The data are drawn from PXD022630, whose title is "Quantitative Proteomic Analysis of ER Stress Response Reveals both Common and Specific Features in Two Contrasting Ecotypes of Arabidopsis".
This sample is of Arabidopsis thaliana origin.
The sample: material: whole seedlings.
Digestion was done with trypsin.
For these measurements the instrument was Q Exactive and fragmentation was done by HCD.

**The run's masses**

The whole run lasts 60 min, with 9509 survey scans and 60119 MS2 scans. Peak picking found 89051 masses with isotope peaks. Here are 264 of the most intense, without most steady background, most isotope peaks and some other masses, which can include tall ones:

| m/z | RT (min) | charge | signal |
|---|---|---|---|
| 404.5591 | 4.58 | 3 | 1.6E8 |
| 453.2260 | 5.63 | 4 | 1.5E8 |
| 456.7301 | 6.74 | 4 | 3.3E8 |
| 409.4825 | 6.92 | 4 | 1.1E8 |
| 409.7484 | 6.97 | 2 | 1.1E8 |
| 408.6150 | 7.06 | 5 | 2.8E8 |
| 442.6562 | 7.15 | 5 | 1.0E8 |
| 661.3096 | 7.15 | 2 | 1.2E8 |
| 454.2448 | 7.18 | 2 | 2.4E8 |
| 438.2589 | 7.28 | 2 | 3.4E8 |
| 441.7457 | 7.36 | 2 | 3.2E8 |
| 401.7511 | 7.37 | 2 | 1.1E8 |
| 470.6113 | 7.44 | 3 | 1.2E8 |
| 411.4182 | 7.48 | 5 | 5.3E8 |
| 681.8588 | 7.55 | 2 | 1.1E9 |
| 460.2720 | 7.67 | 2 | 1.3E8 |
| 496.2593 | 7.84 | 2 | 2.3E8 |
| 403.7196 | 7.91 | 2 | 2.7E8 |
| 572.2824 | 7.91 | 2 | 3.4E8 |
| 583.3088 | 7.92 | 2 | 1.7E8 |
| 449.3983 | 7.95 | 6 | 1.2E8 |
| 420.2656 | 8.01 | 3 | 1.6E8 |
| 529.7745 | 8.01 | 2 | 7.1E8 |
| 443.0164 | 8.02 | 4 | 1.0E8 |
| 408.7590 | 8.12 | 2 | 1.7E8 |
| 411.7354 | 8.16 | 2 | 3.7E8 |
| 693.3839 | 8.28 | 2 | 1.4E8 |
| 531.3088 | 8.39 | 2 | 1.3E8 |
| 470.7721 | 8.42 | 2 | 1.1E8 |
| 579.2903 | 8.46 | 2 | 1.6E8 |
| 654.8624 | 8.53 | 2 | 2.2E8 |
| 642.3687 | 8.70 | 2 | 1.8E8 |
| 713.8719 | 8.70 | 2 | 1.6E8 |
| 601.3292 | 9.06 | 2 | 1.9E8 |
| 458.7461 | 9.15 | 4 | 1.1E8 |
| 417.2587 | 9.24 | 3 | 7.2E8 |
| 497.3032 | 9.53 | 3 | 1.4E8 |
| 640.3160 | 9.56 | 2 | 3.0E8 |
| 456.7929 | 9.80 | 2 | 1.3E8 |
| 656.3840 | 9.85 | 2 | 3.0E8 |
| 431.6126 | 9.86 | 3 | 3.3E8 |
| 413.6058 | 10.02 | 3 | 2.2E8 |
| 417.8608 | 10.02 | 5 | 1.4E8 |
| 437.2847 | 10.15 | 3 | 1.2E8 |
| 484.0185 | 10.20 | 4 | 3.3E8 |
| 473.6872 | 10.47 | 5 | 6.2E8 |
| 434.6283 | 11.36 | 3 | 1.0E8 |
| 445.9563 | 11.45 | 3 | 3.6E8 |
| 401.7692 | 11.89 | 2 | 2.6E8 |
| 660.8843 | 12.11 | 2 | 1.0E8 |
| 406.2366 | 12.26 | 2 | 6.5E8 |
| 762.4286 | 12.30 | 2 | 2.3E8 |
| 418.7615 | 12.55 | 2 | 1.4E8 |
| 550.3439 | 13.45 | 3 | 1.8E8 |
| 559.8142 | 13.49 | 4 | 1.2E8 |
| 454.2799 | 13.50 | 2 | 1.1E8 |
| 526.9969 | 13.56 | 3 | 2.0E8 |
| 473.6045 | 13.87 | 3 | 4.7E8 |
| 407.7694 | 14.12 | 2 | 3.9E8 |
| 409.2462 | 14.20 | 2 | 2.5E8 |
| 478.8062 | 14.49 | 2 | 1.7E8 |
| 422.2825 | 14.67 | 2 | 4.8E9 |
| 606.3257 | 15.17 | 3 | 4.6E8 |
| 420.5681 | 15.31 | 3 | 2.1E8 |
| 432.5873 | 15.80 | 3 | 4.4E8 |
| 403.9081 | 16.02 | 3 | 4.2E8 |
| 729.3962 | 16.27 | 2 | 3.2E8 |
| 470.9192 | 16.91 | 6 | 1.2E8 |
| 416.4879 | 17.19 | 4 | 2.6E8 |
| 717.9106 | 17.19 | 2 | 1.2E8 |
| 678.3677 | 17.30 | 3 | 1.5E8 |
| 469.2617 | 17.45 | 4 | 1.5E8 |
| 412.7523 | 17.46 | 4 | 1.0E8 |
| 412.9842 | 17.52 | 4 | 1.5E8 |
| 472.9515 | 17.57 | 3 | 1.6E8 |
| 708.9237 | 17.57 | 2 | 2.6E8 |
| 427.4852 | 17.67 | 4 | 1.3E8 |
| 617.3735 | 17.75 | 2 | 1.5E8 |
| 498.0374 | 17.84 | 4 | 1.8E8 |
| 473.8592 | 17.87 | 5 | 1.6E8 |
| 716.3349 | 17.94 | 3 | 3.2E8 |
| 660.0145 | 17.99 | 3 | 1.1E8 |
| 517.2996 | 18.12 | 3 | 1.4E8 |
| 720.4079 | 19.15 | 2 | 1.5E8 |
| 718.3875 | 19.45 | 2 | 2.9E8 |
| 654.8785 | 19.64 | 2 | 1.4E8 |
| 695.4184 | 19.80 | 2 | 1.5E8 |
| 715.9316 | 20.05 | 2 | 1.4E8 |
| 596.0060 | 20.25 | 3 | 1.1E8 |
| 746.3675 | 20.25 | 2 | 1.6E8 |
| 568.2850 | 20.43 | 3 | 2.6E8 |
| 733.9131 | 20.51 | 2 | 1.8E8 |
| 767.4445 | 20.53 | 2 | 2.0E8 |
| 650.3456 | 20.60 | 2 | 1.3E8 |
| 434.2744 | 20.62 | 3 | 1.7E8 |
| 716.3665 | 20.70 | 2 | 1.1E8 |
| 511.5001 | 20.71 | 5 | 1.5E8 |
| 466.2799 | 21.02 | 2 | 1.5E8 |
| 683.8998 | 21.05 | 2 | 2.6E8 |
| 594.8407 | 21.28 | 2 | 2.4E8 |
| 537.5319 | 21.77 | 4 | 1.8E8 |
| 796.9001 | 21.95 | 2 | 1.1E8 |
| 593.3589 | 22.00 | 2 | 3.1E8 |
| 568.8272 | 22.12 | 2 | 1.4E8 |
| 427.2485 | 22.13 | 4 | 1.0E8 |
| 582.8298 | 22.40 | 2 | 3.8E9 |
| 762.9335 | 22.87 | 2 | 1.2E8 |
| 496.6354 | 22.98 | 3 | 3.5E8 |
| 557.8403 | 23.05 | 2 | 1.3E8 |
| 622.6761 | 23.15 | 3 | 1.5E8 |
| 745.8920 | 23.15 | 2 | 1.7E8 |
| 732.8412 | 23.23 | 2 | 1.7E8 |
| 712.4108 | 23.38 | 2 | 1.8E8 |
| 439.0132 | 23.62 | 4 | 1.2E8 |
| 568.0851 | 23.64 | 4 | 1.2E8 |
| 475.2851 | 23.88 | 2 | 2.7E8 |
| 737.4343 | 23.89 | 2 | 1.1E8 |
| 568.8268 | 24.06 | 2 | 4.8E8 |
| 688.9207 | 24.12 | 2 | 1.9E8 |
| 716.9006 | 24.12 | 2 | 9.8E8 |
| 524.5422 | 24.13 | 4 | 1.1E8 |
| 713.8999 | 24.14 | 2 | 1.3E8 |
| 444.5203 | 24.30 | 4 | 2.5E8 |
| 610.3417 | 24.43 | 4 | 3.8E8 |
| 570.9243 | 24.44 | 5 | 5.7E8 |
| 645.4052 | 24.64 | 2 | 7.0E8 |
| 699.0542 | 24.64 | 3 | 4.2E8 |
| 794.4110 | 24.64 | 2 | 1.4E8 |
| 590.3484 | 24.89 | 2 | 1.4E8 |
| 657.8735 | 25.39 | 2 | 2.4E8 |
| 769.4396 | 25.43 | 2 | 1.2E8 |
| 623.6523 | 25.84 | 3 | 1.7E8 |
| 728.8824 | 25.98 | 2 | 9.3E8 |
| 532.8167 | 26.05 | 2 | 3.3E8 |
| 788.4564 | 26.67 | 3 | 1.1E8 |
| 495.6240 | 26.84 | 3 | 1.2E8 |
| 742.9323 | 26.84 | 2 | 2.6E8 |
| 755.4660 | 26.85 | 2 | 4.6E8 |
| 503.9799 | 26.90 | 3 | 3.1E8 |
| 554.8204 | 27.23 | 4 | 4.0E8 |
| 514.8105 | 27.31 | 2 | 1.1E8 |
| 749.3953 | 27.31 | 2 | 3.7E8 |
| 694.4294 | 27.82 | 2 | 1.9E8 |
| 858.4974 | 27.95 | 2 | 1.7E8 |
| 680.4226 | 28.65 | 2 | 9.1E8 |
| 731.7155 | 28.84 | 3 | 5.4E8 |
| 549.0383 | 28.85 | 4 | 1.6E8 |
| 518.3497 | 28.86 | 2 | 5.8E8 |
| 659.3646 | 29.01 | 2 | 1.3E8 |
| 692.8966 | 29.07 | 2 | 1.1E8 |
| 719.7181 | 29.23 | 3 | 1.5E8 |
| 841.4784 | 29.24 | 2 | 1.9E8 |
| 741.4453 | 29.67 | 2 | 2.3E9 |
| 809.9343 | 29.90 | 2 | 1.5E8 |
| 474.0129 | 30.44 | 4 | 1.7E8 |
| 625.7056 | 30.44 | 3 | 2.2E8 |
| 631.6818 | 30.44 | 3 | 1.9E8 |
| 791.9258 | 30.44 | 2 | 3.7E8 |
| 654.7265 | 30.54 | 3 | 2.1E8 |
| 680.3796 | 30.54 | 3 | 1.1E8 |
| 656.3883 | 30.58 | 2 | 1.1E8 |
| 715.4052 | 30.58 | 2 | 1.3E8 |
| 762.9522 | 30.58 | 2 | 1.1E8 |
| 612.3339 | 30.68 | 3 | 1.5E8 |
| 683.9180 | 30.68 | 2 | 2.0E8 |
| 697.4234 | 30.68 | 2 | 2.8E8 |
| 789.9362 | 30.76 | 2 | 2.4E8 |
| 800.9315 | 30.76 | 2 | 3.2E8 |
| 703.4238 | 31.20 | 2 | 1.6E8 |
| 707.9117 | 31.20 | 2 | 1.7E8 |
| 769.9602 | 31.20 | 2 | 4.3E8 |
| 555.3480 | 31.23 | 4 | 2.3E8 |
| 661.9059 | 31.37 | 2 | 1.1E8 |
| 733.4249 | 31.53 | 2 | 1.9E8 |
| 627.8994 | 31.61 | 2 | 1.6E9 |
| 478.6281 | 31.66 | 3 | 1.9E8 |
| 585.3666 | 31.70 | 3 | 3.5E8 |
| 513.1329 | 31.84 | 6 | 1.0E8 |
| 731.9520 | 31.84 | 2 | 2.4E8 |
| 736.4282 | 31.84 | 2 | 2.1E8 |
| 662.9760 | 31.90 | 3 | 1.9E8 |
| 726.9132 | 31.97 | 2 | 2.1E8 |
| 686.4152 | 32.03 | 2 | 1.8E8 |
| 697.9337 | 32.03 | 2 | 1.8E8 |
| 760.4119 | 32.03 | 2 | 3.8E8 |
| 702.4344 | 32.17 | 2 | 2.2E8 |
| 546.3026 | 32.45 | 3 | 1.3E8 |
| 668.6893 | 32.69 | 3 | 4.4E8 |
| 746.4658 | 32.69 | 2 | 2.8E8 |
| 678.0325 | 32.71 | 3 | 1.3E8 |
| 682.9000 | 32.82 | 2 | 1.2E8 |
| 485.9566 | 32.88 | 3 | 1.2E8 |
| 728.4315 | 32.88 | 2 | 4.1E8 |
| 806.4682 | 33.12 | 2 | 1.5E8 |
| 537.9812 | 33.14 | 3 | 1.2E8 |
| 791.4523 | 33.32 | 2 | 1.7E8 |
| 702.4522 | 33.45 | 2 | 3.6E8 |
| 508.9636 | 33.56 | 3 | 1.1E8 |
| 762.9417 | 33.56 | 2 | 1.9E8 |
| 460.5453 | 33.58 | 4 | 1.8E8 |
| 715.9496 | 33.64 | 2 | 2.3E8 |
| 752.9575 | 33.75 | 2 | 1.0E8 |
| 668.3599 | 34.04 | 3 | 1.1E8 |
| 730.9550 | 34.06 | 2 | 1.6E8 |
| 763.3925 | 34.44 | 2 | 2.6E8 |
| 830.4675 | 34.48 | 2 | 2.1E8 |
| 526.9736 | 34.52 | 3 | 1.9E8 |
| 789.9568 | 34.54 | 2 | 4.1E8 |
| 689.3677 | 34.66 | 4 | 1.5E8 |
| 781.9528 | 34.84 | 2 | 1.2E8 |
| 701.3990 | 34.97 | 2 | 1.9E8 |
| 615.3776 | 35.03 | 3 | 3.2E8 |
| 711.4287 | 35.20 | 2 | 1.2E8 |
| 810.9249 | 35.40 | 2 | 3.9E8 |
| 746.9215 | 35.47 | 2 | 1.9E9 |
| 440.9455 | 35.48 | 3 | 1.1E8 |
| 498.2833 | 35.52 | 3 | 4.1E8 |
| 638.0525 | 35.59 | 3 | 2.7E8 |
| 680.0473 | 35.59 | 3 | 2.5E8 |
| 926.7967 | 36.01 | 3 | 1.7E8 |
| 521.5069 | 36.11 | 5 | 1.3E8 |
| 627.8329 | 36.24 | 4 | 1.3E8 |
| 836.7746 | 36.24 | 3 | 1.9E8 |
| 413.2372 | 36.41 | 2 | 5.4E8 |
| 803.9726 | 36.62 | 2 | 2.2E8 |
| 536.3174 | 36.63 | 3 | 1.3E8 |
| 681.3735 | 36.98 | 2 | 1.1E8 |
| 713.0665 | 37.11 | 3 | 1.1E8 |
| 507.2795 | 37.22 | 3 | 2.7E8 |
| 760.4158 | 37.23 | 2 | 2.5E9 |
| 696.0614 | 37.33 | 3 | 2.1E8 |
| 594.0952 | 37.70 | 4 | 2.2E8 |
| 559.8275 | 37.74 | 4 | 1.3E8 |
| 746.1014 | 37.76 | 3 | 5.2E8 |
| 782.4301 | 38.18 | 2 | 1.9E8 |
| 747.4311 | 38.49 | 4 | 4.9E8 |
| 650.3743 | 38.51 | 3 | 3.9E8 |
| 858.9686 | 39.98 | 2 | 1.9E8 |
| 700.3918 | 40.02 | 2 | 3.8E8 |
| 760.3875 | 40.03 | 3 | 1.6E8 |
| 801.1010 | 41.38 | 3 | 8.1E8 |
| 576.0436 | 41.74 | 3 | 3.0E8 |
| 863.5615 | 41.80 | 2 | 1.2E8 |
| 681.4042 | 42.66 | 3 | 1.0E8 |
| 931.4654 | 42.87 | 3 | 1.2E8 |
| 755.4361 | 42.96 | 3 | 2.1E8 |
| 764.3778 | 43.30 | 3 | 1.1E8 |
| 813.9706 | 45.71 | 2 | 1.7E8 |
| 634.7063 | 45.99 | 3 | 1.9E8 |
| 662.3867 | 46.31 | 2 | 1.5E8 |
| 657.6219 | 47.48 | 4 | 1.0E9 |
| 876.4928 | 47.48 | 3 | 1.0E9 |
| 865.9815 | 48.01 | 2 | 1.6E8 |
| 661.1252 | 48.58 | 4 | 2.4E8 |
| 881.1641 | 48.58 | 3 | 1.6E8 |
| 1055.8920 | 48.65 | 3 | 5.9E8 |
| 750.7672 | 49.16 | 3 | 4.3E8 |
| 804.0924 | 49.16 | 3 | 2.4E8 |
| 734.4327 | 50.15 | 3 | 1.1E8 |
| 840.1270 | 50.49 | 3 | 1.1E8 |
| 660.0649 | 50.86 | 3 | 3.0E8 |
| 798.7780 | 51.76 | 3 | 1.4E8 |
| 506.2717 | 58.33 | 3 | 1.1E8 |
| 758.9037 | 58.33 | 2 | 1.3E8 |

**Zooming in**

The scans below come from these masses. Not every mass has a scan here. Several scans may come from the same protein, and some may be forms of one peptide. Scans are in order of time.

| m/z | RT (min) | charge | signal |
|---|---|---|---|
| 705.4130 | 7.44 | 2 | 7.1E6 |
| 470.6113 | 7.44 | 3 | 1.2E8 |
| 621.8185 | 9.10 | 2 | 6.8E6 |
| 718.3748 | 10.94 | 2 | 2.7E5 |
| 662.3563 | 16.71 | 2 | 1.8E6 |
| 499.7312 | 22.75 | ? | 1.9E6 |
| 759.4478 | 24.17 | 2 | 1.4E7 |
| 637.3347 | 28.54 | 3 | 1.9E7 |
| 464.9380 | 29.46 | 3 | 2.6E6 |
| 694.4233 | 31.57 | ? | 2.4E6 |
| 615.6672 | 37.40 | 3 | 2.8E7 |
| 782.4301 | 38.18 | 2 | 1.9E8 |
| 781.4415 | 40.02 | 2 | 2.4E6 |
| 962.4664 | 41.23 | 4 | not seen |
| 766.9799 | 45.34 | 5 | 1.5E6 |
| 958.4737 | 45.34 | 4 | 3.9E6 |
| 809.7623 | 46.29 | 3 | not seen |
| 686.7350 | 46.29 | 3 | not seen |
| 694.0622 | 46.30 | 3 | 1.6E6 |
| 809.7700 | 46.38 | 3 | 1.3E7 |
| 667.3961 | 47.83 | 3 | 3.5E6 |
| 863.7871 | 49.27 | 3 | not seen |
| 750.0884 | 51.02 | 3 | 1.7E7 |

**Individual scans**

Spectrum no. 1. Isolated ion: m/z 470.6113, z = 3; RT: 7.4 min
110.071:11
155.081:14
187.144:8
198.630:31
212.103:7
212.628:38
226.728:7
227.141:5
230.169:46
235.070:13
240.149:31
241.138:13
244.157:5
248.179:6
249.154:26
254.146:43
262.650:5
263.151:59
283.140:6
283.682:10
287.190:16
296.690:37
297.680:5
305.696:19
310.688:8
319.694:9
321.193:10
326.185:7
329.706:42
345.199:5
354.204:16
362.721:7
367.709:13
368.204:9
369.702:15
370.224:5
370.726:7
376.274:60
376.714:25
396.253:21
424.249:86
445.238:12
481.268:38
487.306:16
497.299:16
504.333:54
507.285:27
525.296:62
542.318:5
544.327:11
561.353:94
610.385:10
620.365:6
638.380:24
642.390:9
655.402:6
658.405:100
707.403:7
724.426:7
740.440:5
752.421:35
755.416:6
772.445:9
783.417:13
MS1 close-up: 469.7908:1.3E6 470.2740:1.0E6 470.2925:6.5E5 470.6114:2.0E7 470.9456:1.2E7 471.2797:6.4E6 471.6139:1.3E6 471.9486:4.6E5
Peaks accounted for: 376.274 (y1 +K[TMT6plex]) | 504.333 (y2 +Q) | 561.353 (y3 +G) | 658.405 (y4 +P) | 329.706 (y4 2+) | 772.445 (y5 +N) | 287.190 (b1 +[TMT6plex]-G) | 424.249 (b2 +H) | 212.628 (b2 2+) | 525.296 (b3 +T) | 263.151 (b3 2+) | 638.380 (b4 +L) | 319.694 (b4 2+) | 752.421 (b5 +N) | 376.714 (b5 2+) | 487.306 (y2-NH3) | 244.157 (y2-NH3 2+) | 544.327 (y3-NH3) | 321.193 (y4-NH3 2+) | 755.416 (y5-NH3) | 507.285 (b3-H2O) | 254.146 (b3-H2O 2+) | 620.365 (b4-H2O) | 310.688 (b4-H2O 2+) | 367.709 (b5-H2O 2+) | 368.204 (b5-NH3 2+) | 445.238 (b7-NH3 2+) | 396.253 (a2) | 497.299 (a3) | 610.385 (a4) | 724.426 (a5) | 155.081 (int PG) | 212.103 (int NP) | 283.140 (int PGQ) | 110.071 (imm(H)) | 230.169 (intact tag)
Suggested sequence: [TMT6plex]-GHTLNPGQK[TMT6plex]
How sure: firm, 99%
Competing matches: nothing close
From: Probable NADH dehydrogenase [ubiquinone] 1 alpha subcomplex subunit 12 (At3g03100, Q9M9M9)

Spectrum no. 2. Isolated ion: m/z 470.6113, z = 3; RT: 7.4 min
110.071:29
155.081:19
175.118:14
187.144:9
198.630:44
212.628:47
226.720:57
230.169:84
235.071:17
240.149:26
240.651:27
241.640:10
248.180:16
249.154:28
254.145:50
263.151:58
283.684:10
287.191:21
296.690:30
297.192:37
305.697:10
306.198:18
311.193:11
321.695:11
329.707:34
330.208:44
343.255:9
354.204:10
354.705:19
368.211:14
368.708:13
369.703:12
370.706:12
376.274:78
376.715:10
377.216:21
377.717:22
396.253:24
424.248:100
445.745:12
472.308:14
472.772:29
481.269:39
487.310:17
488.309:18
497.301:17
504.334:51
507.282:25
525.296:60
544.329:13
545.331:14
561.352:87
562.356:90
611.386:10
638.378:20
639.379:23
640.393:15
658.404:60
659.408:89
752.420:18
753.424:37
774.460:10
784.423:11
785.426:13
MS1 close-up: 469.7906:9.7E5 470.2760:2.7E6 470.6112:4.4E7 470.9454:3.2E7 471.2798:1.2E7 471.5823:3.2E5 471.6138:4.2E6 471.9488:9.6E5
The same precursor as scan 1 and at about the same time. Shared peaks include that scan's b4, b5, b5 2+, y1, y2, y3, y4 and y4 2+.
Peaks accounted for: 376.274 (y1 +K[TMT6plex]) | 504.334 (y2 +Q) | 561.352 (y3 +G) | 658.404 (y4 +P) | 329.707 (y4 2+) | 287.191 (b1 +[TMT6plex]-G) | 424.248 (b2 +H) | 212.628 (b2 2+) | 525.296 (b3 +T) | 263.151 (b3 2+) | 638.378 (b4 +L) | 752.420 (b5 +N) | 376.715 (b5 2+) | 487.310 (y2-NH3) | 544.329 (y3-NH3) | 640.393 (y4-H2O) | 507.282 (b3-H2O) | 254.145 (b3-H2O 2+) | 396.253 (a2) | 497.301 (a3) | 155.081 (int PG) | 110.071 (imm(H)) | 230.169 (intact tag)
Suggested sequence: [TMT6plex]-GHTLNPGQK[TMT6plex]
How sure: firm, 99%
Competing matches: nothing close
From: Probable NADH dehydrogenase [ubiquinone] 1 alpha subcomplex subunit 12 (At3g03100, Q9M9M9)

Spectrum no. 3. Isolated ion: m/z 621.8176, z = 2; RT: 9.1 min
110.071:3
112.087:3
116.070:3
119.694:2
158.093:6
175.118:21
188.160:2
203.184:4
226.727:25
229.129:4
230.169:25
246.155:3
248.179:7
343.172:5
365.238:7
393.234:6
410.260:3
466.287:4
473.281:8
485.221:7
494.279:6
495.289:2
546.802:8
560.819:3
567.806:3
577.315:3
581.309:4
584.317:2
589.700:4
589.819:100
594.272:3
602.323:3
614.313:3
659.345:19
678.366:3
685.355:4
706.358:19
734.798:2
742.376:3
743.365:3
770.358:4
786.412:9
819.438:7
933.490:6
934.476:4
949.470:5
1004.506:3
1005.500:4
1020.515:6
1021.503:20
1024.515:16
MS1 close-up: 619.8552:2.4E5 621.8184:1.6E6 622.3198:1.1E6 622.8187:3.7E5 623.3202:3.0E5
Peaks accounted for: 175.118 (y1 +R) | 246.155 (y2 +A) | 473.281 (y4 +IN) | 602.323 (y5 +E) | 393.234 (b1 +[TMT6plex]-Y) | 494.279 (b2 +T) | 770.358 (b4 +M[Oxidation]E) | 158.093 (y1-NH3) | 229.129 (y2-NH3) | 343.172 (y3-NH3) | 584.317 (y5-H2O) | 685.355 (y6-CH4SO) | 786.412 (y7-CH4SO) | 577.315 (b3-CH4SO) | 706.358 (b4-CH4SO) | 819.438 (b5-CH4SO) | 933.490 (b6-CH4SO) | 365.238 (a1) | 466.287 (a2) | 589.819 (precursor-CH4SO 2+) | 112.087 (imm(R-NH3)) | 230.169 (intact tag) | 495.289 (b2 M+1)
Suggested sequence: [TMT6plex]-YTM[Oxidation]EINAR
How sure: firm, 99%
Competing matches: nothing close
From: Lipoxygenase 2, chloroplastic (LOX2, P38418)

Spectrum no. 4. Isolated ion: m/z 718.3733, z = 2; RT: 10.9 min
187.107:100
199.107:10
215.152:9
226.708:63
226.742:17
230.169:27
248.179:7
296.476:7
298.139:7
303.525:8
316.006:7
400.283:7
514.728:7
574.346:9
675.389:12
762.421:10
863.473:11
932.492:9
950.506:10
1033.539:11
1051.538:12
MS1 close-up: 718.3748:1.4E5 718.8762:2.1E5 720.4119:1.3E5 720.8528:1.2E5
Peaks accounted for: 187.107 (y2 +PA) | 400.283 (b2 +[TMT6plex]-VA) | 574.346 (b4 +SS) | 675.389 (b5 +T) | 762.421 (b6 +S) | 863.473 (b7 +T) | 950.506 (b8 +S) | 1051.538 (b9 +T) | 932.492 (b8-H2O) | 1033.539 (b9-H2O) | 199.107 (int TP) | 230.169 (intact tag)
Suggested sequence: [TMT6plex]-VASSTSTSTPTPA
How sure: firm, 99%
Competing matches: nothing close
From: ATP-dependent zinc metalloprotease FTSH 8, chloroplastic (FTSH8, Q8W585)

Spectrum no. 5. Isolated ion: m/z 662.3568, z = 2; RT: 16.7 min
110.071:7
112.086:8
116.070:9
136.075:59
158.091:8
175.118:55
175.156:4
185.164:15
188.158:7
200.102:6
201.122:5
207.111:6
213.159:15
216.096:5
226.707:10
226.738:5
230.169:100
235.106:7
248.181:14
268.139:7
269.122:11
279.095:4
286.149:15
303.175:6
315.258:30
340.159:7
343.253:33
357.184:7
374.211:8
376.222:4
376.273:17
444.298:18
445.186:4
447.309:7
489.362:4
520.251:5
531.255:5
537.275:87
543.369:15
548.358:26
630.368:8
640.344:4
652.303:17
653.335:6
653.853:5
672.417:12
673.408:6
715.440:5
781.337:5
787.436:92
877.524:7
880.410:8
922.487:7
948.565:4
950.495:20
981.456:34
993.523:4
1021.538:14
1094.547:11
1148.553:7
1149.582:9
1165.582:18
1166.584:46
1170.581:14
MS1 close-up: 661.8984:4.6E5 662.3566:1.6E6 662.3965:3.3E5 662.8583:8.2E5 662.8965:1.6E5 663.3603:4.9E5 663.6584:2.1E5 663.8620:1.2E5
Peaks accounted for: 175.118 (y1 +R) | 303.175 (y2 +Q) | 374.211 (y3 +A) | 537.275 (y4 +Y) | 652.303 (y5 +D) | 781.337 (y6 +E) | 880.410 (y7 +V) | 981.456 (y8 +T) | 343.253 (b1 +[TMT6plex]-I) | 444.298 (b2 +T) | 543.369 (b3 +V) | 672.417 (b4 +E) | 787.436 (b5 +D) | 950.495 (b6 +Y) | 1021.538 (b7 +A) | 1149.582 (b8 +Q) | 158.091 (y1-NH3) | 286.149 (y2-NH3) | 357.184 (y3-NH3) | 520.251 (y4-NH3) | 315.258 (a1) | 653.853 (precursor-NH3 2+) | 200.102 (int AQ) | 201.122 (int TV) | 207.111 (int YA-CO) | 235.106 (int YA) | 279.095 (int DY) | 445.186 (int TVED) | 112.086 (imm(R-NH3)) | 136.075 (imm(Y)) | 230.169 (intact tag)
Suggested sequence: [TMT6plex]-ITVEDYAQR
How sure: firm, 99%
Competing matches: nothing close
From: Lipoxygenase 2, chloroplastic (LOX2, P38418)

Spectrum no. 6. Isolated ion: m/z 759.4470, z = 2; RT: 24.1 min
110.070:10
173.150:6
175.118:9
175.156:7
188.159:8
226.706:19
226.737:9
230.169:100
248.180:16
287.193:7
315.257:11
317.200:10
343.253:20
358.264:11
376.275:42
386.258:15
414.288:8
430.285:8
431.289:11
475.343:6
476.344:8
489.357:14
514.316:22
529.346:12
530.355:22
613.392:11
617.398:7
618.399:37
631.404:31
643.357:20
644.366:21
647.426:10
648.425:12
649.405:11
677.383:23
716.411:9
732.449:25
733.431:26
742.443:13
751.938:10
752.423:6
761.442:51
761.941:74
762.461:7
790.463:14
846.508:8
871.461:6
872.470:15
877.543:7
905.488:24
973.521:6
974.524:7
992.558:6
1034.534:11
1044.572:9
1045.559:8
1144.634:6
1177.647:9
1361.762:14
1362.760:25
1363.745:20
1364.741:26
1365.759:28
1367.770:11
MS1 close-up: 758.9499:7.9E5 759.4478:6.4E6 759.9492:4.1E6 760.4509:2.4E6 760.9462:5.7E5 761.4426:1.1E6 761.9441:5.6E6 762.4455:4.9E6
Peaks accounted for: 376.275 (y1 +K[TMT6plex]) | 475.343 (y2 +V) | 647.426 (y4 +TA) | 762.461 (y5 +D) | 343.253 (b1 +[TMT6plex]-L) | 414.288 (b2 +A) | 643.357 (b4 +ND) | 871.461 (b6 +ID) | 358.264 (y1-H2O) | 529.346 (y3-NH3) | 315.257 (a1) | 230.169 (intact tag)
Suggested sequence: [TMT6plex]-LANDIDTAVK[TMT6plex]
How sure: good, 90%
Competing matches: nothing close
From: ATP-dependent zinc metalloprotease FTSH 8, chloroplastic (FTSH8, Q8W585)

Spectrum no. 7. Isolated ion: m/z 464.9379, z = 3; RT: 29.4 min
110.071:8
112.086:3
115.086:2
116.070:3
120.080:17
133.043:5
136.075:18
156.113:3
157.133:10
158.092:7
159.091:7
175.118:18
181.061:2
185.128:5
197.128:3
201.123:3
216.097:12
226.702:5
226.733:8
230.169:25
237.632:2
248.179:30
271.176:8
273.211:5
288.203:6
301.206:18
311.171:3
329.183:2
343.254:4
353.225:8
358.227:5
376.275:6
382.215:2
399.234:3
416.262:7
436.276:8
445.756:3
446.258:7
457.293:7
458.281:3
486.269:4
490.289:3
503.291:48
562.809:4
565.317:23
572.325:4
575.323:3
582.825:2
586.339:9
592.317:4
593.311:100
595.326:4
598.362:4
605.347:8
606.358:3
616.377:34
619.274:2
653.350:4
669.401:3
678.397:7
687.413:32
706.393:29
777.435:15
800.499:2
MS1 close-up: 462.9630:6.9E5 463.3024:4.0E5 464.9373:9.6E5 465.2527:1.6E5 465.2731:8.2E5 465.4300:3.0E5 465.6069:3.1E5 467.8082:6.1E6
Peaks accounted for: 175.118 (y1 +R) | 288.203 (y2 +I) | 416.262 (y3 +Q) | 503.291 (y4 +S) | 616.377 (y5 +L) | 687.413 (y6 +A) | 800.499 (y7 +I) | 301.206 (b1 +[TMT6plex]-A) | 593.311 (b3 +YE) | 706.393 (b4 +I) | 777.435 (b5 +A) | 158.092 (y1-NH3) | 271.176 (y2-NH3) | 399.234 (y3-NH3) | 486.269 (y4-NH3) | 598.362 (y5-H2O) | 669.401 (y6-H2O) | 446.258 (b2-H2O) | 273.211 (a1) | 436.276 (a2) | 565.317 (a3) | 678.397 (a4) | 157.133 (int IA-CO) | 185.128 (int IA) | 201.123 (int LS) | 216.097 (int SQ) | 311.171 (int LSQ-H2O) | 329.183 (int LSQ) | 112.086 (imm(R-NH3)) | 136.075 (imm(Y)) | 230.169 (intact tag)
Suggested sequence: [TMT6plex]-AYEIALSQIR
How sure: firm, 99%
Competing matches: nothing close
From: ATP-dependent zinc metalloprotease FTSH 8, chloroplastic (FTSH8, Q8W585)

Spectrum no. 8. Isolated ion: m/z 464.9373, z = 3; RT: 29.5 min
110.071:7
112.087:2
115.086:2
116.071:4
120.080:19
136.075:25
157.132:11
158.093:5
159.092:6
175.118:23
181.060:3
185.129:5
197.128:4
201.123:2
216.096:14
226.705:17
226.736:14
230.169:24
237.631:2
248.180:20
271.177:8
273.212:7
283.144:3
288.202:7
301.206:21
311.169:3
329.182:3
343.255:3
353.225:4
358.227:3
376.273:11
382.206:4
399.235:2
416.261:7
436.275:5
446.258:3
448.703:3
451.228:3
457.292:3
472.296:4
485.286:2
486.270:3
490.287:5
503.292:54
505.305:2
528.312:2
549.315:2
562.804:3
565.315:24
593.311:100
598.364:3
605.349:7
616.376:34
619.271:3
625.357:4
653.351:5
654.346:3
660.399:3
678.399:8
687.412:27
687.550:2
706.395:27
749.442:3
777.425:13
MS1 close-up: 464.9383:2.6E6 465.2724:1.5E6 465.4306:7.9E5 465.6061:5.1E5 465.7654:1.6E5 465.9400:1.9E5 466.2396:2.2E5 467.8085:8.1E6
The same precursor as scan 7 and at about the same time. The peaks in common include that scan's b4, b5, y1, y2, y3, y4, y5 and y6.
Peaks accounted for: 175.118 (y1 +R) | 288.202 (y2 +I) | 416.261 (y3 +Q) | 503.292 (y4 +S) | 616.376 (y5 +L) | 687.412 (y6 +A) | 301.206 (b1 +[TMT6plex]-A) | 593.311 (b3 +YE) | 706.395 (b4 +I) | 777.425 (b5 +A) | 158.093 (y1-NH3) | 271.177 (y2-NH3) | 399.235 (y3-NH3) | 485.286 (y4-H2O) | 486.270 (y4-NH3) | 598.364 (y5-H2O) | 446.258 (b2-H2O) | 273.212 (a1) | 436.275 (a2) | 565.315 (a3) | 678.399 (a4) | 749.442 (a5) | 157.132 (int IA-CO) | 185.129 (int IA) | 201.123 (int LS) | 216.096 (int SQ) | 311.169 (int LSQ-H2O) | 329.182 (int LSQ) | 112.087 (imm(R-NH3)) | 136.075 (imm(Y)) | 230.169 (intact tag)
Suggested sequence: [TMT6plex]-AYEIALSQIR
How sure: firm, 99%
Competing matches: nothing close
From: ATP-dependent zinc metalloprotease FTSH 8, chloroplastic (FTSH8, Q8W585)

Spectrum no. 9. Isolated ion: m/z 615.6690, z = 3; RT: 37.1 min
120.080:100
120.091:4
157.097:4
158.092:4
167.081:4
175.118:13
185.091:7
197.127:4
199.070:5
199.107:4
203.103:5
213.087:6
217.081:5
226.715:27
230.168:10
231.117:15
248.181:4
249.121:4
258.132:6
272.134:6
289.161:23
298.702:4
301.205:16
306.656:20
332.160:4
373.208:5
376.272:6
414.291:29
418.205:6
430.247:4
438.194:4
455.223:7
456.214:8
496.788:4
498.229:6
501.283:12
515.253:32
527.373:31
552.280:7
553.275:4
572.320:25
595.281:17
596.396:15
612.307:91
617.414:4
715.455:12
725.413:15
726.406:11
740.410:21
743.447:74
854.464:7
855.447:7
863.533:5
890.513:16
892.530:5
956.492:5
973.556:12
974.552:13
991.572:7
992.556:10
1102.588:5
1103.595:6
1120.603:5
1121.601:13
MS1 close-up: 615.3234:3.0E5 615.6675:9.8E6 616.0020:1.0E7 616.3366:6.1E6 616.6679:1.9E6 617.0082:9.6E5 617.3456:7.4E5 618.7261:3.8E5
Peaks accounted for: 175.118 (y1 +R) | 289.161 (y2 +N) | 418.205 (y3 +E) | 515.253 (y4 +P) | 258.132 (y4 2+) | 612.307 (y5 +P) | 306.656 (y5 2+) | 301.205 (b1 +[TMT6plex]-A) | 414.291 (b2 +I) | 527.373 (b3 +L) | 743.447 (b5 +SE) | 890.513 (b6 +F) | 991.572 (b7 +T) | 1120.603 (b8 +E) | 158.092 (y1-NH3) | 272.134 (y2-NH3) | 498.229 (y4-NH3) | 249.121 (y4-H2O 2+) | 595.281 (y5-NH3) | 596.396 (b4-H2O) | 973.556 (b7-H2O) | 715.455 (a5) | 199.070 (int SE-H2O) | 217.081 (int SE) | 438.194 (int PPEN) | 120.080 (imm(F)) | 230.168 (intact tag) | 974.552 (b7-H2O M+1)
Suggested sequence: [TMT6plex]-AILSEFTEIPPENR
How sure: firm, 99%
Competing matches: nothing close
From: ATP-dependent zinc metalloprotease FTSH 8, chloroplastic (FTSH8, Q8W585) (or a close relative)
Probable co-eluting peptide: [TMT6plex]-EAAAPAIGDTAQFPSLG, 3+, precursor 615.65. Ions: 373.208 (y4) | 430.247 (b2) | 501.283 (b3) | 572.320 (b4) | 740.410 (b6)

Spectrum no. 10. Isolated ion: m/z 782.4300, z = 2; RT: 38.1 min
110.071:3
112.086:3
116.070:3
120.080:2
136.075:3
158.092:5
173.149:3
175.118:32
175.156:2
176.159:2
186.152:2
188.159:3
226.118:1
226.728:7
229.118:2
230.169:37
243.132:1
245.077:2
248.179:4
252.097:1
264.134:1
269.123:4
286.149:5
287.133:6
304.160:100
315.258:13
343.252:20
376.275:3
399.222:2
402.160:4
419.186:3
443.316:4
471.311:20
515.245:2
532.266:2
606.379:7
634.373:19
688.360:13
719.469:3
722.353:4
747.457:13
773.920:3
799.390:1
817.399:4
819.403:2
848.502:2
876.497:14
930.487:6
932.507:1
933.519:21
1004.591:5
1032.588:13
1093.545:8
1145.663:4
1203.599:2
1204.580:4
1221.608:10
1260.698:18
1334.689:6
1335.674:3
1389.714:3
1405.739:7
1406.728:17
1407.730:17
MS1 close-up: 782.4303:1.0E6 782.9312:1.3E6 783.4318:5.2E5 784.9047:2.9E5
Peaks accounted for: 175.118 (y1 +R) | 304.160 (y2 +E) | 419.186 (y3 +D) | 532.266 (y4 +I) | 688.360 (y6 +GV) | 817.399 (y7 +E) | 930.487 (y8 +L) | 1093.545 (y9 +Y) | 1221.608 (y10 +Q) | 343.252 (b1 +[TMT6plex]-L) | 471.311 (b2 +Q) | 634.373 (b3 +Y) | 747.457 (b4 +L) | 876.497 (b5 +E) | 933.519 (b6 +G) | 1032.588 (b7 +V) | 1145.663 (b8 +I) | 1260.698 (b9 +D) | 158.092 (y1-NH3) | 286.149 (y2-H2O) | 287.133 (y2-NH3) | 402.160 (y3-NH3) | 515.245 (y4-NH3) | 799.390 (y7-H2O) | 1203.599 (y10-H2O) | 1204.580 (y10-NH3) | 315.258 (a1) | 443.316 (a2) | 606.379 (a3) | 719.469 (a4) | 848.502 (a5) | 1004.591 (a7) | 773.920 (precursor-NH3 2+) | 229.118 (int ID) | 243.132 (int LE) | 245.077 (int DE) | 399.222 (int LEGV) | 112.086 (imm(R-NH3)) | 136.075 (imm(Y)) | 230.169 (intact tag)
Suggested sequence: [TMT6plex]-LQYLEGVIDER
How sure: firm, 99%
Competing matches: nothing close
From: Lipoxygenase 2, chloroplastic (LOX2, P38418)

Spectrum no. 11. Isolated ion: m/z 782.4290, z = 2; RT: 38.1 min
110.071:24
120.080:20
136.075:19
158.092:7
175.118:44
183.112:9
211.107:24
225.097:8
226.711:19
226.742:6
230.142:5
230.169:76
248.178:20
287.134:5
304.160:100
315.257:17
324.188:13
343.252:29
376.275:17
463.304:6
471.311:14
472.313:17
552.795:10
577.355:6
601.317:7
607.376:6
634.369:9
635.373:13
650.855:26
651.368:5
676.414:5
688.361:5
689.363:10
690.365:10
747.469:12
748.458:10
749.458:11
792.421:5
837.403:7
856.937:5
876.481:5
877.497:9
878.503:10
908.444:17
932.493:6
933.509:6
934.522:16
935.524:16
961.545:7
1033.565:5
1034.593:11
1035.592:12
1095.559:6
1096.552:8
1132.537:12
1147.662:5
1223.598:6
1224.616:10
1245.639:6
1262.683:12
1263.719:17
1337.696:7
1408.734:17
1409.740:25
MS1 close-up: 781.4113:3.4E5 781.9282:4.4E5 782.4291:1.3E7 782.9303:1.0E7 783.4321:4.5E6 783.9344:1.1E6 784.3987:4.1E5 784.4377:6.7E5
Same precursor as scan 10 and at about the same time. Shared peaks include that scan's b2, b3, b4, b5, b6, y1, y2 and y6.
Peaks accounted for: 175.118 (y1 +R) | 304.160 (y2 +E) | 688.361 (y6) | 343.252 (b1 +[TMT6plex]-L) | 471.311 (b2 +Q) | 634.369 (b3 +Y) | 747.469 (b4 +L) | 876.481 (b5 +E) | 933.509 (b6 +G) | 158.092 (y1-NH3) | 287.134 (y2-NH3) | 315.257 (a1) | 136.075 (imm(Y)) | 230.169 (intact tag)
Suggested sequence: [TMT6plex]-LQYLEGVIDER
How sure: firm, 99%
Competing matches: nothing close
From: Lipoxygenase 2, chloroplastic (LOX2, P38418)

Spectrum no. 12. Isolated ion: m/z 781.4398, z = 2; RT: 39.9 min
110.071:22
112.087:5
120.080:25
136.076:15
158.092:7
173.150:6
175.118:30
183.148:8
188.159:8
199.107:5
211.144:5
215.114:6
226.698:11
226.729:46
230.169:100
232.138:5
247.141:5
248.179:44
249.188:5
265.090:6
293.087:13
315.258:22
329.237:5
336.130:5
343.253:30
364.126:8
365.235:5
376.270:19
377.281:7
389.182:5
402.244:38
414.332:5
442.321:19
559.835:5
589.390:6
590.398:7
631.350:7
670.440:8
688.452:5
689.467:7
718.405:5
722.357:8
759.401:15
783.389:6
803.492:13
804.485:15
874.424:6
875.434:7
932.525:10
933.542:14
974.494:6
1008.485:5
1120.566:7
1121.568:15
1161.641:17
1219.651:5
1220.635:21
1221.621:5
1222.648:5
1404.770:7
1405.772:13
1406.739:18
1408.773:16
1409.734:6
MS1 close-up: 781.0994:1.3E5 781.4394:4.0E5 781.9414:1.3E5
Peaks accounted for: 175.118 (y1 +R) | 232.138 (y2 +G) | 402.244 (y4 +AV) | 759.401 (y7 +EID) | 874.424 (y8 +D) | 1120.566 (y10 +FV) | 343.253 (b1 +[TMT6plex]-I) | 442.321 (b2 +V) | 589.390 (b3 +F) | 688.452 (b4 +V) | 803.492 (b5 +D) | 932.525 (b6 +E) | 158.092 (y1-NH3) | 215.114 (y2-NH3) | 670.440 (b4-H2O) | 315.258 (a1) | 414.332 (a2) | 112.087 (imm(R-NH3)) | 120.080 (imm(F)) | 230.169 (intact tag)
Suggested sequence: [TMT6plex]-IVFVDEIDAVGR
How sure: firm, 99%
Competing matches: nothing close
From: ATP-dependent zinc metalloprotease FTSH 8, chloroplastic (FTSH8, Q8W585) (or a close relative)

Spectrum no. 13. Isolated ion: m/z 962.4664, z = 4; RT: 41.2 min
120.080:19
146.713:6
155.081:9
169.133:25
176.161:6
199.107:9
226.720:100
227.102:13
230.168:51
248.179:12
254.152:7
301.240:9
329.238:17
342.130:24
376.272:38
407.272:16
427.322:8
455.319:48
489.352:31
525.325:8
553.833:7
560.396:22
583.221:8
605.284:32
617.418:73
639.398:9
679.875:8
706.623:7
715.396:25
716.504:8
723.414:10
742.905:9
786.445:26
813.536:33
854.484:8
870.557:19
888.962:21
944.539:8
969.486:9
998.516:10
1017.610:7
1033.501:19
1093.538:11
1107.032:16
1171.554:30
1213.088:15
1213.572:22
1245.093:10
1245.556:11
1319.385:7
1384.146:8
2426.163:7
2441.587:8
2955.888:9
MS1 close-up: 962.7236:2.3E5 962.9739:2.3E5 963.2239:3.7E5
Peaks accounted for: 376.272 (y1 +K[TMT6plex]) | 489.352 (y2 +I) | 560.396 (y3 +A) | 617.418 (y4 +G) | 813.536 (y6 +PV) | 407.272 (y6 2+) | 870.557 (y7 +G) | 679.875 (y11 2+) | 329.238 (b1 +[TMT6plex]-V) | 715.396 (b4 +WAE) | 786.445 (b5 +A) | 998.516 (b7 +PD) | 742.905 (b9 2+ +EK[TMT6plex]) | 888.962 (b11 2+ +YE) | 1033.501 (b13 2+ +C[Carbamidomethyl]E) | 1107.032 (b14 2+ +F) | 1171.554 (b15 2+ +E) | 301.240 (a1) | 155.081 (int GP) | 199.107 (int PE-CO) | 227.102 (int PE) | 254.152 (int GPV) | 342.130 (int PDE) | 120.080 (imm(F)) | 230.168 (intact tag)
Suggested sequence: [TMT6plex]-VWAEAPDEK[TMT6plex]YEC[Carbamidomethyl]EFEM[Oxidation]PEDFGPVGAIK[TMT6plex]
How sure: good, 90%
Competing matches: nothing close
From: Lipoxygenase 2, chloroplastic (LOX2, P38418)

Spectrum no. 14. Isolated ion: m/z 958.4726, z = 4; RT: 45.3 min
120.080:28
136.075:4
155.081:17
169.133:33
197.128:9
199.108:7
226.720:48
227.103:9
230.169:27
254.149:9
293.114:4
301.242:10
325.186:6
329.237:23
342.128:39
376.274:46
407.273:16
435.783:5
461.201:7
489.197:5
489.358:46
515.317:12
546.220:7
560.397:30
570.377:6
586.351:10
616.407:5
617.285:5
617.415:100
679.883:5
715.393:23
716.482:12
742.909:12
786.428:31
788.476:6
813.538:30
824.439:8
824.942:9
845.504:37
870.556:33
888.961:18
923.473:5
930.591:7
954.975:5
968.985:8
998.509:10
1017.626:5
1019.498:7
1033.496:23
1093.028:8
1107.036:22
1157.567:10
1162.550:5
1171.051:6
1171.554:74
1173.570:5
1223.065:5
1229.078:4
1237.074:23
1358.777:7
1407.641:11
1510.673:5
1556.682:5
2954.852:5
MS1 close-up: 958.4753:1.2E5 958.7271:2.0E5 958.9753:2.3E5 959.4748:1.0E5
Relative to scan 13, this peptide measures about 15.98 Da lighter. Recurring here: that scan's y1, y2, y3, y4, y6, y6 2+, y7 and y11 2+.
Peaks accounted for: 376.274 (y1 +K[TMT6plex]) | 489.358 (y2 +I) | 560.397 (y3 +A) | 617.415 (y4 +G) | 716.482 (y5 +V) | 813.538 (y6 +P) | 407.273 (y6 2+) | 870.556 (y7 +G) | 435.783 (y7 2+) | 1017.626 (y8 +F) | 679.883 (y11 2+ +PED) | 329.237 (b1 +[TMT6plex]-V) | 515.317 (b2 +W) | 586.351 (b3 +A) | 715.393 (b4 +E) | 786.428 (b5 +A) | 998.509 (b7 +PD) | 742.909 (b9 2+ +EK[TMT6plex]) | 824.439 (b10 2+ +Y) | 888.961 (b11 2+ +E) | 968.985 (b12 2+ +C[Carbamidomethyl]) | 1033.496 (b13 2+ +E) | 1107.036 (b14 2+ +F) | 1171.554 (b15 2+ +E) | 1237.074 (b16 2+ +M) | 1407.641 (b19 2+ +PED) | 1162.550 (b15-H2O 2+) | 301.242 (a1) | 155.081 (int GP) | 169.133 (int PV-CO) | 197.128 (int PV) | 199.108 (int PE-CO) | 227.103 (int PE) | 254.149 (int GPV) | 293.114 (int YE) | 325.186 (int PVGA) | 342.128 (int PDE) | 489.197 (int PEDF) | 546.220 (int PEDFG) | 120.080 (imm(F)) | 136.075 (imm(Y)) | 230.169 (intact tag) | 824.942 (b10 2+ M+1)
Suggested sequence: [TMT6plex]-VWAEAPDEK[TMT6plex]YEC[Carbamidomethyl]EFEMPEDFGPVGAIK[TMT6plex]
How sure: firm, 99%
Competing matches: nothing close
From: Lipoxygenase 2, chloroplastic (LOX2, P38418)

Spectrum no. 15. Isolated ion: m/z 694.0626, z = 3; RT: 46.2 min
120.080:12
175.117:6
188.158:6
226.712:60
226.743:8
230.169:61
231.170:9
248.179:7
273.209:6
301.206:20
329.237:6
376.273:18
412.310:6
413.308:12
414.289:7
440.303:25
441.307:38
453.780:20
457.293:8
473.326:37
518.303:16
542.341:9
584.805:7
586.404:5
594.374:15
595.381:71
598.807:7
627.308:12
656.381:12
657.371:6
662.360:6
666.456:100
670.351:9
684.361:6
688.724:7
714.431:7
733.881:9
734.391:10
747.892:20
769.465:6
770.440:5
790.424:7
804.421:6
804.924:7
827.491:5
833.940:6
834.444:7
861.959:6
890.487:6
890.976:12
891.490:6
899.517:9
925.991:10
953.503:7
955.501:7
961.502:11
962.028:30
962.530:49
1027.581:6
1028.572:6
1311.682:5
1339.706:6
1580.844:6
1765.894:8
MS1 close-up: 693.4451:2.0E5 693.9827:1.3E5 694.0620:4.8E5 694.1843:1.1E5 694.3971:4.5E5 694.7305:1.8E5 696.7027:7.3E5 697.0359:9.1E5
Peaks accounted for: no assignments
Suggested sequence: no reliable match

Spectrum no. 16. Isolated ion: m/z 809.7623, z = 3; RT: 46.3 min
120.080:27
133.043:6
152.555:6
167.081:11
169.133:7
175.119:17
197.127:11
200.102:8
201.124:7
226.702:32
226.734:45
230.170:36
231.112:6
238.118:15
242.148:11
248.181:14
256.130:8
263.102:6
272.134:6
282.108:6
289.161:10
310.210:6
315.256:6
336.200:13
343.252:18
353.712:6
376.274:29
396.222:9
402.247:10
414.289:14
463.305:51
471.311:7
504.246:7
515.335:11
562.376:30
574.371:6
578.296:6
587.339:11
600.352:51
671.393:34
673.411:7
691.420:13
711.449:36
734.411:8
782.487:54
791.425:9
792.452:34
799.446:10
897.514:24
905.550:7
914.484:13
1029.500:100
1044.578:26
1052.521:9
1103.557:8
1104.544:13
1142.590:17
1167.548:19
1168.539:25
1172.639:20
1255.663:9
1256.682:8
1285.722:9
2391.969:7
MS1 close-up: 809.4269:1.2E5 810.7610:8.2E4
Peaks accounted for: 175.119 (y1 +R) | 289.161 (y2 +N) | 402.247 (y3 +I) | 515.335 (y4 +L) | 711.449 (y6 +PV) | 782.487 (y7 +A) | 897.514 (y8 +D) | 1044.578 (y9 +F) | 1172.639 (y10 +Q) | 1285.722 (y11 +L) | 414.289 (b2 +[TMT6plex]-AL) | 471.311 (b3 +G) | 600.352 (b4 +E) | 671.393 (b5 +A) | 799.446 (b6 +Q) | 914.484 (b7 +D) | 1029.500 (b8 +D) | 1142.590 (b9 +I) | 1255.663 (b10 +L) | 272.134 (y2-NH3) | 169.133 (int PV-CO) | 197.127 (int PV) | 200.102 (int AQ) | 242.148 (int LQ) | 263.102 (int FD) | 310.210 (int PVL) | 504.246 (int LQFD) | 120.080 (imm(F)) | 230.170 (intact tag) | 1256.682 (b10 M+1)
Suggested sequence: [TMT6plex]-ALGEAQDDILQFDAPVLINR
How sure: good, 90%
Competing matches: nothing close
From: Lipoxygenase 2, chloroplastic (LOX2, P38418)

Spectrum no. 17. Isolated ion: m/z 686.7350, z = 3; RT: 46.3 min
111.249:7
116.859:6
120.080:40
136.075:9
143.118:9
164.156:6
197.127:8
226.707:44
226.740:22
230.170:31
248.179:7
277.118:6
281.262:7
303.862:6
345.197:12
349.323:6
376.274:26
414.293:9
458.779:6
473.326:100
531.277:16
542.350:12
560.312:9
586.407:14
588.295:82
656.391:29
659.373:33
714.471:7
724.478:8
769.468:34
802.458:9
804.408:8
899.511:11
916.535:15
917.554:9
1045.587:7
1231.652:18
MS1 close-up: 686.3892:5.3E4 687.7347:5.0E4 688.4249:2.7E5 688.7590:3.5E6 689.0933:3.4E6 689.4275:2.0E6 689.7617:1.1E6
Peaks accounted for: 376.274 (y1 +K[TMT6plex]) | 473.326 (y2 +P) | 586.407 (y3 +L) | 714.471 (y4 +Q) | 414.293 (b2 +[TMT6plex]-AI) | 542.350 (b3 +Q) | 656.391 (b4 +N) | 769.468 (b5 +L) | 916.535 (b6 +F) | 1045.587 (b7 +E) | 1231.652 (b9 +EG) | 899.511 (b6-NH3) | 277.118 (int FE) | 120.080 (imm(F)) | 230.170 (intact tag)
Suggested sequence: [TMT6plex]-AIQNLFEEGIQLPK[TMT6plex]
How sure: firm, 99%
Competing matches: nothing close
From: Lipoxygenase 2, chloroplastic (LOX2, P38418)

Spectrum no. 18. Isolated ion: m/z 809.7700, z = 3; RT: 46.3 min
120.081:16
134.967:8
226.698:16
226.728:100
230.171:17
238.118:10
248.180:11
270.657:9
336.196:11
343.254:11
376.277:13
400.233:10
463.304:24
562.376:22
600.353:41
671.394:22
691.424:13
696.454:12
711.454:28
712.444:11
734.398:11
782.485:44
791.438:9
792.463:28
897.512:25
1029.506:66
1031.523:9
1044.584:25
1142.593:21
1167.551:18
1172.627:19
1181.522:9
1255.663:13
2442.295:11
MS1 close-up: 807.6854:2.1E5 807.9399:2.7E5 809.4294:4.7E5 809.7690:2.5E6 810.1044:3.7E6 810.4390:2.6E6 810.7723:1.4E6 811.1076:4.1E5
The same precursor as scan 16 and at about the same time. Recurring here: that scan's b8, b9, b10, y6, y7, y8, y9 and y10.
Peaks accounted for: 711.454 (y6) | 782.485 (y7 +A) | 897.512 (y8 +D) | 1044.584 (y9 +F) | 1172.627 (y10 +Q) | 600.353 (b4) | 671.394 (b5 +A) | 1029.506 (b8 +QDD) | 1142.593 (b9 +I) | 1255.663 (b10 +L) | 120.081 (imm(F)) | 230.171 (intact tag)
Suggested sequence: [TMT6plex]-ALGEAQDDILQFDAPVLINR
How sure: good, 90%
Competing matches: nothing close
From: Lipoxygenase 2, chloroplastic (LOX2, P38418)

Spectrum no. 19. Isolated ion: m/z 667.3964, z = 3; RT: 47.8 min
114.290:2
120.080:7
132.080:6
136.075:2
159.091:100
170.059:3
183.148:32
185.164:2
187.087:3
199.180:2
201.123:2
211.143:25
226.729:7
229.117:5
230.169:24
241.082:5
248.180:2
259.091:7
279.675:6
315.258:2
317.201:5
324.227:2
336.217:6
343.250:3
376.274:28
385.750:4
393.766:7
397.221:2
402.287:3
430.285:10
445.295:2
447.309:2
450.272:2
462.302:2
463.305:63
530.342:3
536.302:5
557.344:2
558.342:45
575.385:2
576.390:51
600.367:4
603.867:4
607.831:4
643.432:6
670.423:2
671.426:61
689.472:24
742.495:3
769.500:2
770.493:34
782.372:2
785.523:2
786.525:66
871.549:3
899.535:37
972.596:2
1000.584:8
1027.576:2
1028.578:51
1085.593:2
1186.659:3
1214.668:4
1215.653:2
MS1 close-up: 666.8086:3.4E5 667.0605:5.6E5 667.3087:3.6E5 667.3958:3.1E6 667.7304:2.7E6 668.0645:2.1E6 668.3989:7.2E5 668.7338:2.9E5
Peaks accounted for: 376.274 (y1 +K[TMT6plex]) | 463.305 (y2 +S) | 576.390 (y3 +I) | 689.472 (y4 +L) | 786.525 (y5 +P) | 393.766 (y5 2+) | 972.596 (y6 +W) | 317.201 (b1 +[TMT6plex]-S) | 430.285 (b2 +I) | 558.342 (b3 +Q) | 671.426 (b4 +L) | 770.493 (b5 +V) | 899.535 (b6 +E) | 1028.578 (b7 +E) | 445.295 (y2-H2O) | 769.500 (y5-NH3) | 402.287 (a2) | 530.342 (a3) | 643.432 (a4) | 742.495 (a5) | 871.549 (a6) | 1000.584 (precursor 2+) | 183.148 (int PL-CO) | 201.123 (int IS) | 211.143 (int PL) | 229.117 (int VE) | 241.082 (int EE-H2O) | 259.091 (int EE) | 324.227 (int PLI) | 397.221 (int WPL) | 159.091 (imm(W)) | 230.169 (intact tag)
Suggested sequence: [TMT6plex]-SIQLVEEWPLISK[TMT6plex]
How sure: firm, 99%
Competing matches: nothing close
From: Lipoxygenase 2, chloroplastic (LOX2, P38418)

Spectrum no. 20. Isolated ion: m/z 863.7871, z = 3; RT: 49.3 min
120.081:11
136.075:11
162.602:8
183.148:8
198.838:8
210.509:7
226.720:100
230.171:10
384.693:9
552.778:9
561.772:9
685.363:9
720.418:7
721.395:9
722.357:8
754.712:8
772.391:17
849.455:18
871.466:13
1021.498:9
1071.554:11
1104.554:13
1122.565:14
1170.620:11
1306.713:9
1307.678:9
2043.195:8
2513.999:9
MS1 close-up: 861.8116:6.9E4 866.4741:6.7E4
Peaks accounted for: 685.363 (y6) | 772.391 (y7 +S) | 871.466 (y8 +V) | 1071.554 (y10 +EA) | 1170.620 (y11 +V) | 720.418 (b4) | 849.455 (b5 +E) | 1021.498 (b7 +N[Deamidated]G) | 1122.565 (b8 +T) | 1306.713 (b10 +IA) | 1104.554 (b8-H2O) | 136.075 (imm(Y)) | 230.171 (intact tag)
Suggested sequence: [TMT6plex]-VDLYEN[Deamidated]GTIAIVEAVSPELGNR
How sure: good, 85%
Competing matches: nothing close
From: ATP-dependent zinc metalloprotease FTSH 8, chloroplastic (FTSH8, Q8W585) (or a close relative)

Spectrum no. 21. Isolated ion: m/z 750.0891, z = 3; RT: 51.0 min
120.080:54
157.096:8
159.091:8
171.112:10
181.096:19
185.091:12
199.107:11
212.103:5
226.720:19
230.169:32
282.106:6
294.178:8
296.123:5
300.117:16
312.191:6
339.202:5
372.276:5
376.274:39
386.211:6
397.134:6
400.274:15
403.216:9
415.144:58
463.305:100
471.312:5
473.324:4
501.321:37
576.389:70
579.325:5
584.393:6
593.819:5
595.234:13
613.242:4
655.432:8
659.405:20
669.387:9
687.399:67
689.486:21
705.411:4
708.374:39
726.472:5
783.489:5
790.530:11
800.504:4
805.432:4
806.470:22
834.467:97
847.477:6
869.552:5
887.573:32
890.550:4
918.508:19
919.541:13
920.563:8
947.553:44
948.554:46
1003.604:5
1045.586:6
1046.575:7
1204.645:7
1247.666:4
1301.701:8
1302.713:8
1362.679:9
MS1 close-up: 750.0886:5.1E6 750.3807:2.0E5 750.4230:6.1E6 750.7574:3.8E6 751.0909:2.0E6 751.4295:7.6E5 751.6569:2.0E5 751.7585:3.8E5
Peaks accounted for: 376.274 (y1 +K[TMT6plex]) | 463.305 (y2 +S) | 576.389 (y3 +I) | 887.573 (y6 +PTL) | 1204.645 (y9 +SDD) | 1301.701 (y10 +P) | 400.274 (b2 +[TMT6plex]-GL) | 501.321 (b3 +T) | 687.399 (b4 +W) | 834.467 (b5 +F) | 947.553 (b6 +I) | 669.387 (b4-H2O) | 372.276 (a2) | 473.324 (a3) | 659.405 (a4) | 806.470 (a5) | 157.096 (int PS-CO) | 171.112 (int PT-CO) | 181.096 (int PT-H2O) | 185.091 (int PS) | 199.107 (int PT) | 282.106 (int PSD-H2O) | 294.178 (int PTL-H2O) | 300.117 (int PSD) | 312.191 (int PTL) | 415.144 (int PSDD) | 613.242 (int PSDDPT) | 120.080 (imm(F)) | 159.091 (imm(W)) | 230.169 (intact tag) | 948.554 (b6 M+1) | 1302.713 (y10 M+1)
Suggested sequence: [TMT6plex]-GLTWFIPSDDPTLISK[TMT6plex]
How sure: firm, 99%
Competing matches: nothing close
From: ATP-dependent zinc metalloprotease FTSH 8, chloroplastic (FTSH8, Q8W585) (or a close relative)

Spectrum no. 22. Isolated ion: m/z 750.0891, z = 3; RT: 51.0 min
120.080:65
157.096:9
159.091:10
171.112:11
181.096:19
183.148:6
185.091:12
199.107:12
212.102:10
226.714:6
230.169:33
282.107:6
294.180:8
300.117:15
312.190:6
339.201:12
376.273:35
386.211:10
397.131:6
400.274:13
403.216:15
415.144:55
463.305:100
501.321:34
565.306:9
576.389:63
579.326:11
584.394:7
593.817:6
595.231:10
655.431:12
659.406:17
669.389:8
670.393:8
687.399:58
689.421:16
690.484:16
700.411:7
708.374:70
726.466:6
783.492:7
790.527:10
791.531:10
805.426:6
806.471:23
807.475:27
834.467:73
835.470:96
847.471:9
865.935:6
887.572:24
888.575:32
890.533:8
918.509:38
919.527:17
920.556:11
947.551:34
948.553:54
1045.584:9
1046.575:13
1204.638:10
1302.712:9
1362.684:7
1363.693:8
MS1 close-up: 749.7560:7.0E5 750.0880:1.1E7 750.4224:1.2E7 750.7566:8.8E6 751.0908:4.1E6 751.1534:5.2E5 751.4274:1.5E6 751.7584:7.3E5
The same precursor as scan 21 and at about the same time. Shared peaks include that scan's b3, b4, b5, b6, y1, y2, y3 and y6.
Peaks accounted for: 376.273 (y1 +K[TMT6plex]) | 463.305 (y2 +S) | 576.389 (y3 +I) | 790.527 (y5 +TL) | 887.572 (y6 +P) | 400.274 (b2 +[TMT6plex]-GL) | 501.321 (b3 +T) | 687.399 (b4 +W) | 834.467 (b5 +F) | 947.551 (b6 +I) | 669.389 (b4-H2O) | 659.406 (a4) | 806.471 (a5) | 157.096 (int PS-CO) | 171.112 (int PT-CO) | 181.096 (int PT-H2O) | 185.091 (int PS) | 199.107 (int PT) | 282.107 (int PSD-H2O) | 294.180 (int PTL-H2O) | 300.117 (int PSD) | 312.190 (int PTL) | 415.144 (int PSDD) | 120.080 (imm(F)) | 159.091 (imm(W)) | 230.169 (intact tag)
Suggested sequence: [TMT6plex]-GLTWFIPSDDPTLISK[TMT6plex]
How sure: firm, 99%
Competing matches: nothing close
From: ATP-dependent zinc metalloprotease FTSH 8, chloroplastic (FTSH8, Q8W585) (or a close relative)

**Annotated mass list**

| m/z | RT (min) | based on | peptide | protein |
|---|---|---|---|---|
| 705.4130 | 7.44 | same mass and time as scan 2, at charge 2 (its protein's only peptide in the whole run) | [TMT6plex]-GHTLNPGQK[TMT6plex] | At3g03100 (rests on one peptide) |
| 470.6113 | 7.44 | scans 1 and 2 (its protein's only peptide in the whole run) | [TMT6plex]-GHTLNPGQK[TMT6plex] | At3g03100 (rests on one peptide) |
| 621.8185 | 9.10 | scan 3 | [TMT6plex]-YTM[Oxidation]EINAR | LOX2 |
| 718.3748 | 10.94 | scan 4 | [TMT6plex]-VASSTSTSTPTPA | FTSH8 |
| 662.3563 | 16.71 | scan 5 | [TMT6plex]-ITVEDYAQR | LOX2 |
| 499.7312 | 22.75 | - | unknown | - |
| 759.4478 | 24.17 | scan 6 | [TMT6plex]-LANDIDTAVK[TMT6plex] | FTSH8 |
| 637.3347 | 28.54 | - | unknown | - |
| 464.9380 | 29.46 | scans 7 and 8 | [TMT6plex]-AYEIALSQIR | FTSH8 |
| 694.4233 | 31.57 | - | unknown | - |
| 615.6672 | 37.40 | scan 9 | [TMT6plex]-AILSEFTEIPPENR | FTSH8 (or a close relative) |
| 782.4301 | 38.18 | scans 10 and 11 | [TMT6plex]-LQYLEGVIDER | LOX2 |
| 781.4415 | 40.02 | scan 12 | [TMT6plex]-IVFVDEIDAVGR | FTSH8 (or a close relative) |
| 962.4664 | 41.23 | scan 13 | [TMT6plex]-VWAEAPDEK[TMT6plex]YEC[Carbamidomethyl]EFEM[Oxidation]PEDFGPVGAIK[TMT6plex] | LOX2 |
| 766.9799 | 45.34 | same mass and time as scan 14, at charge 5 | [TMT6plex]-VWAEAPDEK[TMT6plex]YEC[Carbamidomethyl]EFEMPEDFGPVGAIK[TMT6plex] | LOX2 |
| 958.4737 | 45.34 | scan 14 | [TMT6plex]-VWAEAPDEK[TMT6plex]YEC[Carbamidomethyl]EFEMPEDFGPVGAIK[TMT6plex] | LOX2 |
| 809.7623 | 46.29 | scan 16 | [TMT6plex]-ALGEAQDDILQFDAPVLINR | LOX2 |
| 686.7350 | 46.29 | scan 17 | [TMT6plex]-AIQNLFEEGIQLPK[TMT6plex] | LOX2 |
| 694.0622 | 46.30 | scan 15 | unknown | - |
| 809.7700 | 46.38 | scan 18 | [TMT6plex]-ALGEAQDDILQFDAPVLINR | LOX2 |
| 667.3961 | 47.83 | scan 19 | [TMT6plex]-SIQLVEEWPLISK[TMT6plex] | LOX2 |
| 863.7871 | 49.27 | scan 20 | [TMT6plex]-VDLYEN[Deamidated]GTIAIVEAVSPELGNR | FTSH8 (or a close relative) |
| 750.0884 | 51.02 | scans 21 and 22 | [TMT6plex]-GLTWFIPSDDPTLISK[TMT6plex] | FTSH8 (or a close relative) |

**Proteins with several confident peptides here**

- Scans 3, 5, 10, 11, 13, 14, 16, 17, 18 and 19: 7 peptides of Lipoxygenase 2, chloroplastic (LOX2, P38418). These scans cover residues 119-154, 343-356, 370-389, 412-424, 589-596 and 847-857 of its 896 residues.
- Scans 4, 6, 7, 8, 9, 12, 20, 21 and 22: 7 peptides of ATP-dependent zinc metalloprotease FTSH 8, chloroplastic (FTSH8, Q8W585). These scans cover residues 102-123, 315-326, 511-526, 607-616, 622-631 and 657-683 of its 685 residues. 4 of the peptides could also come from a close relative.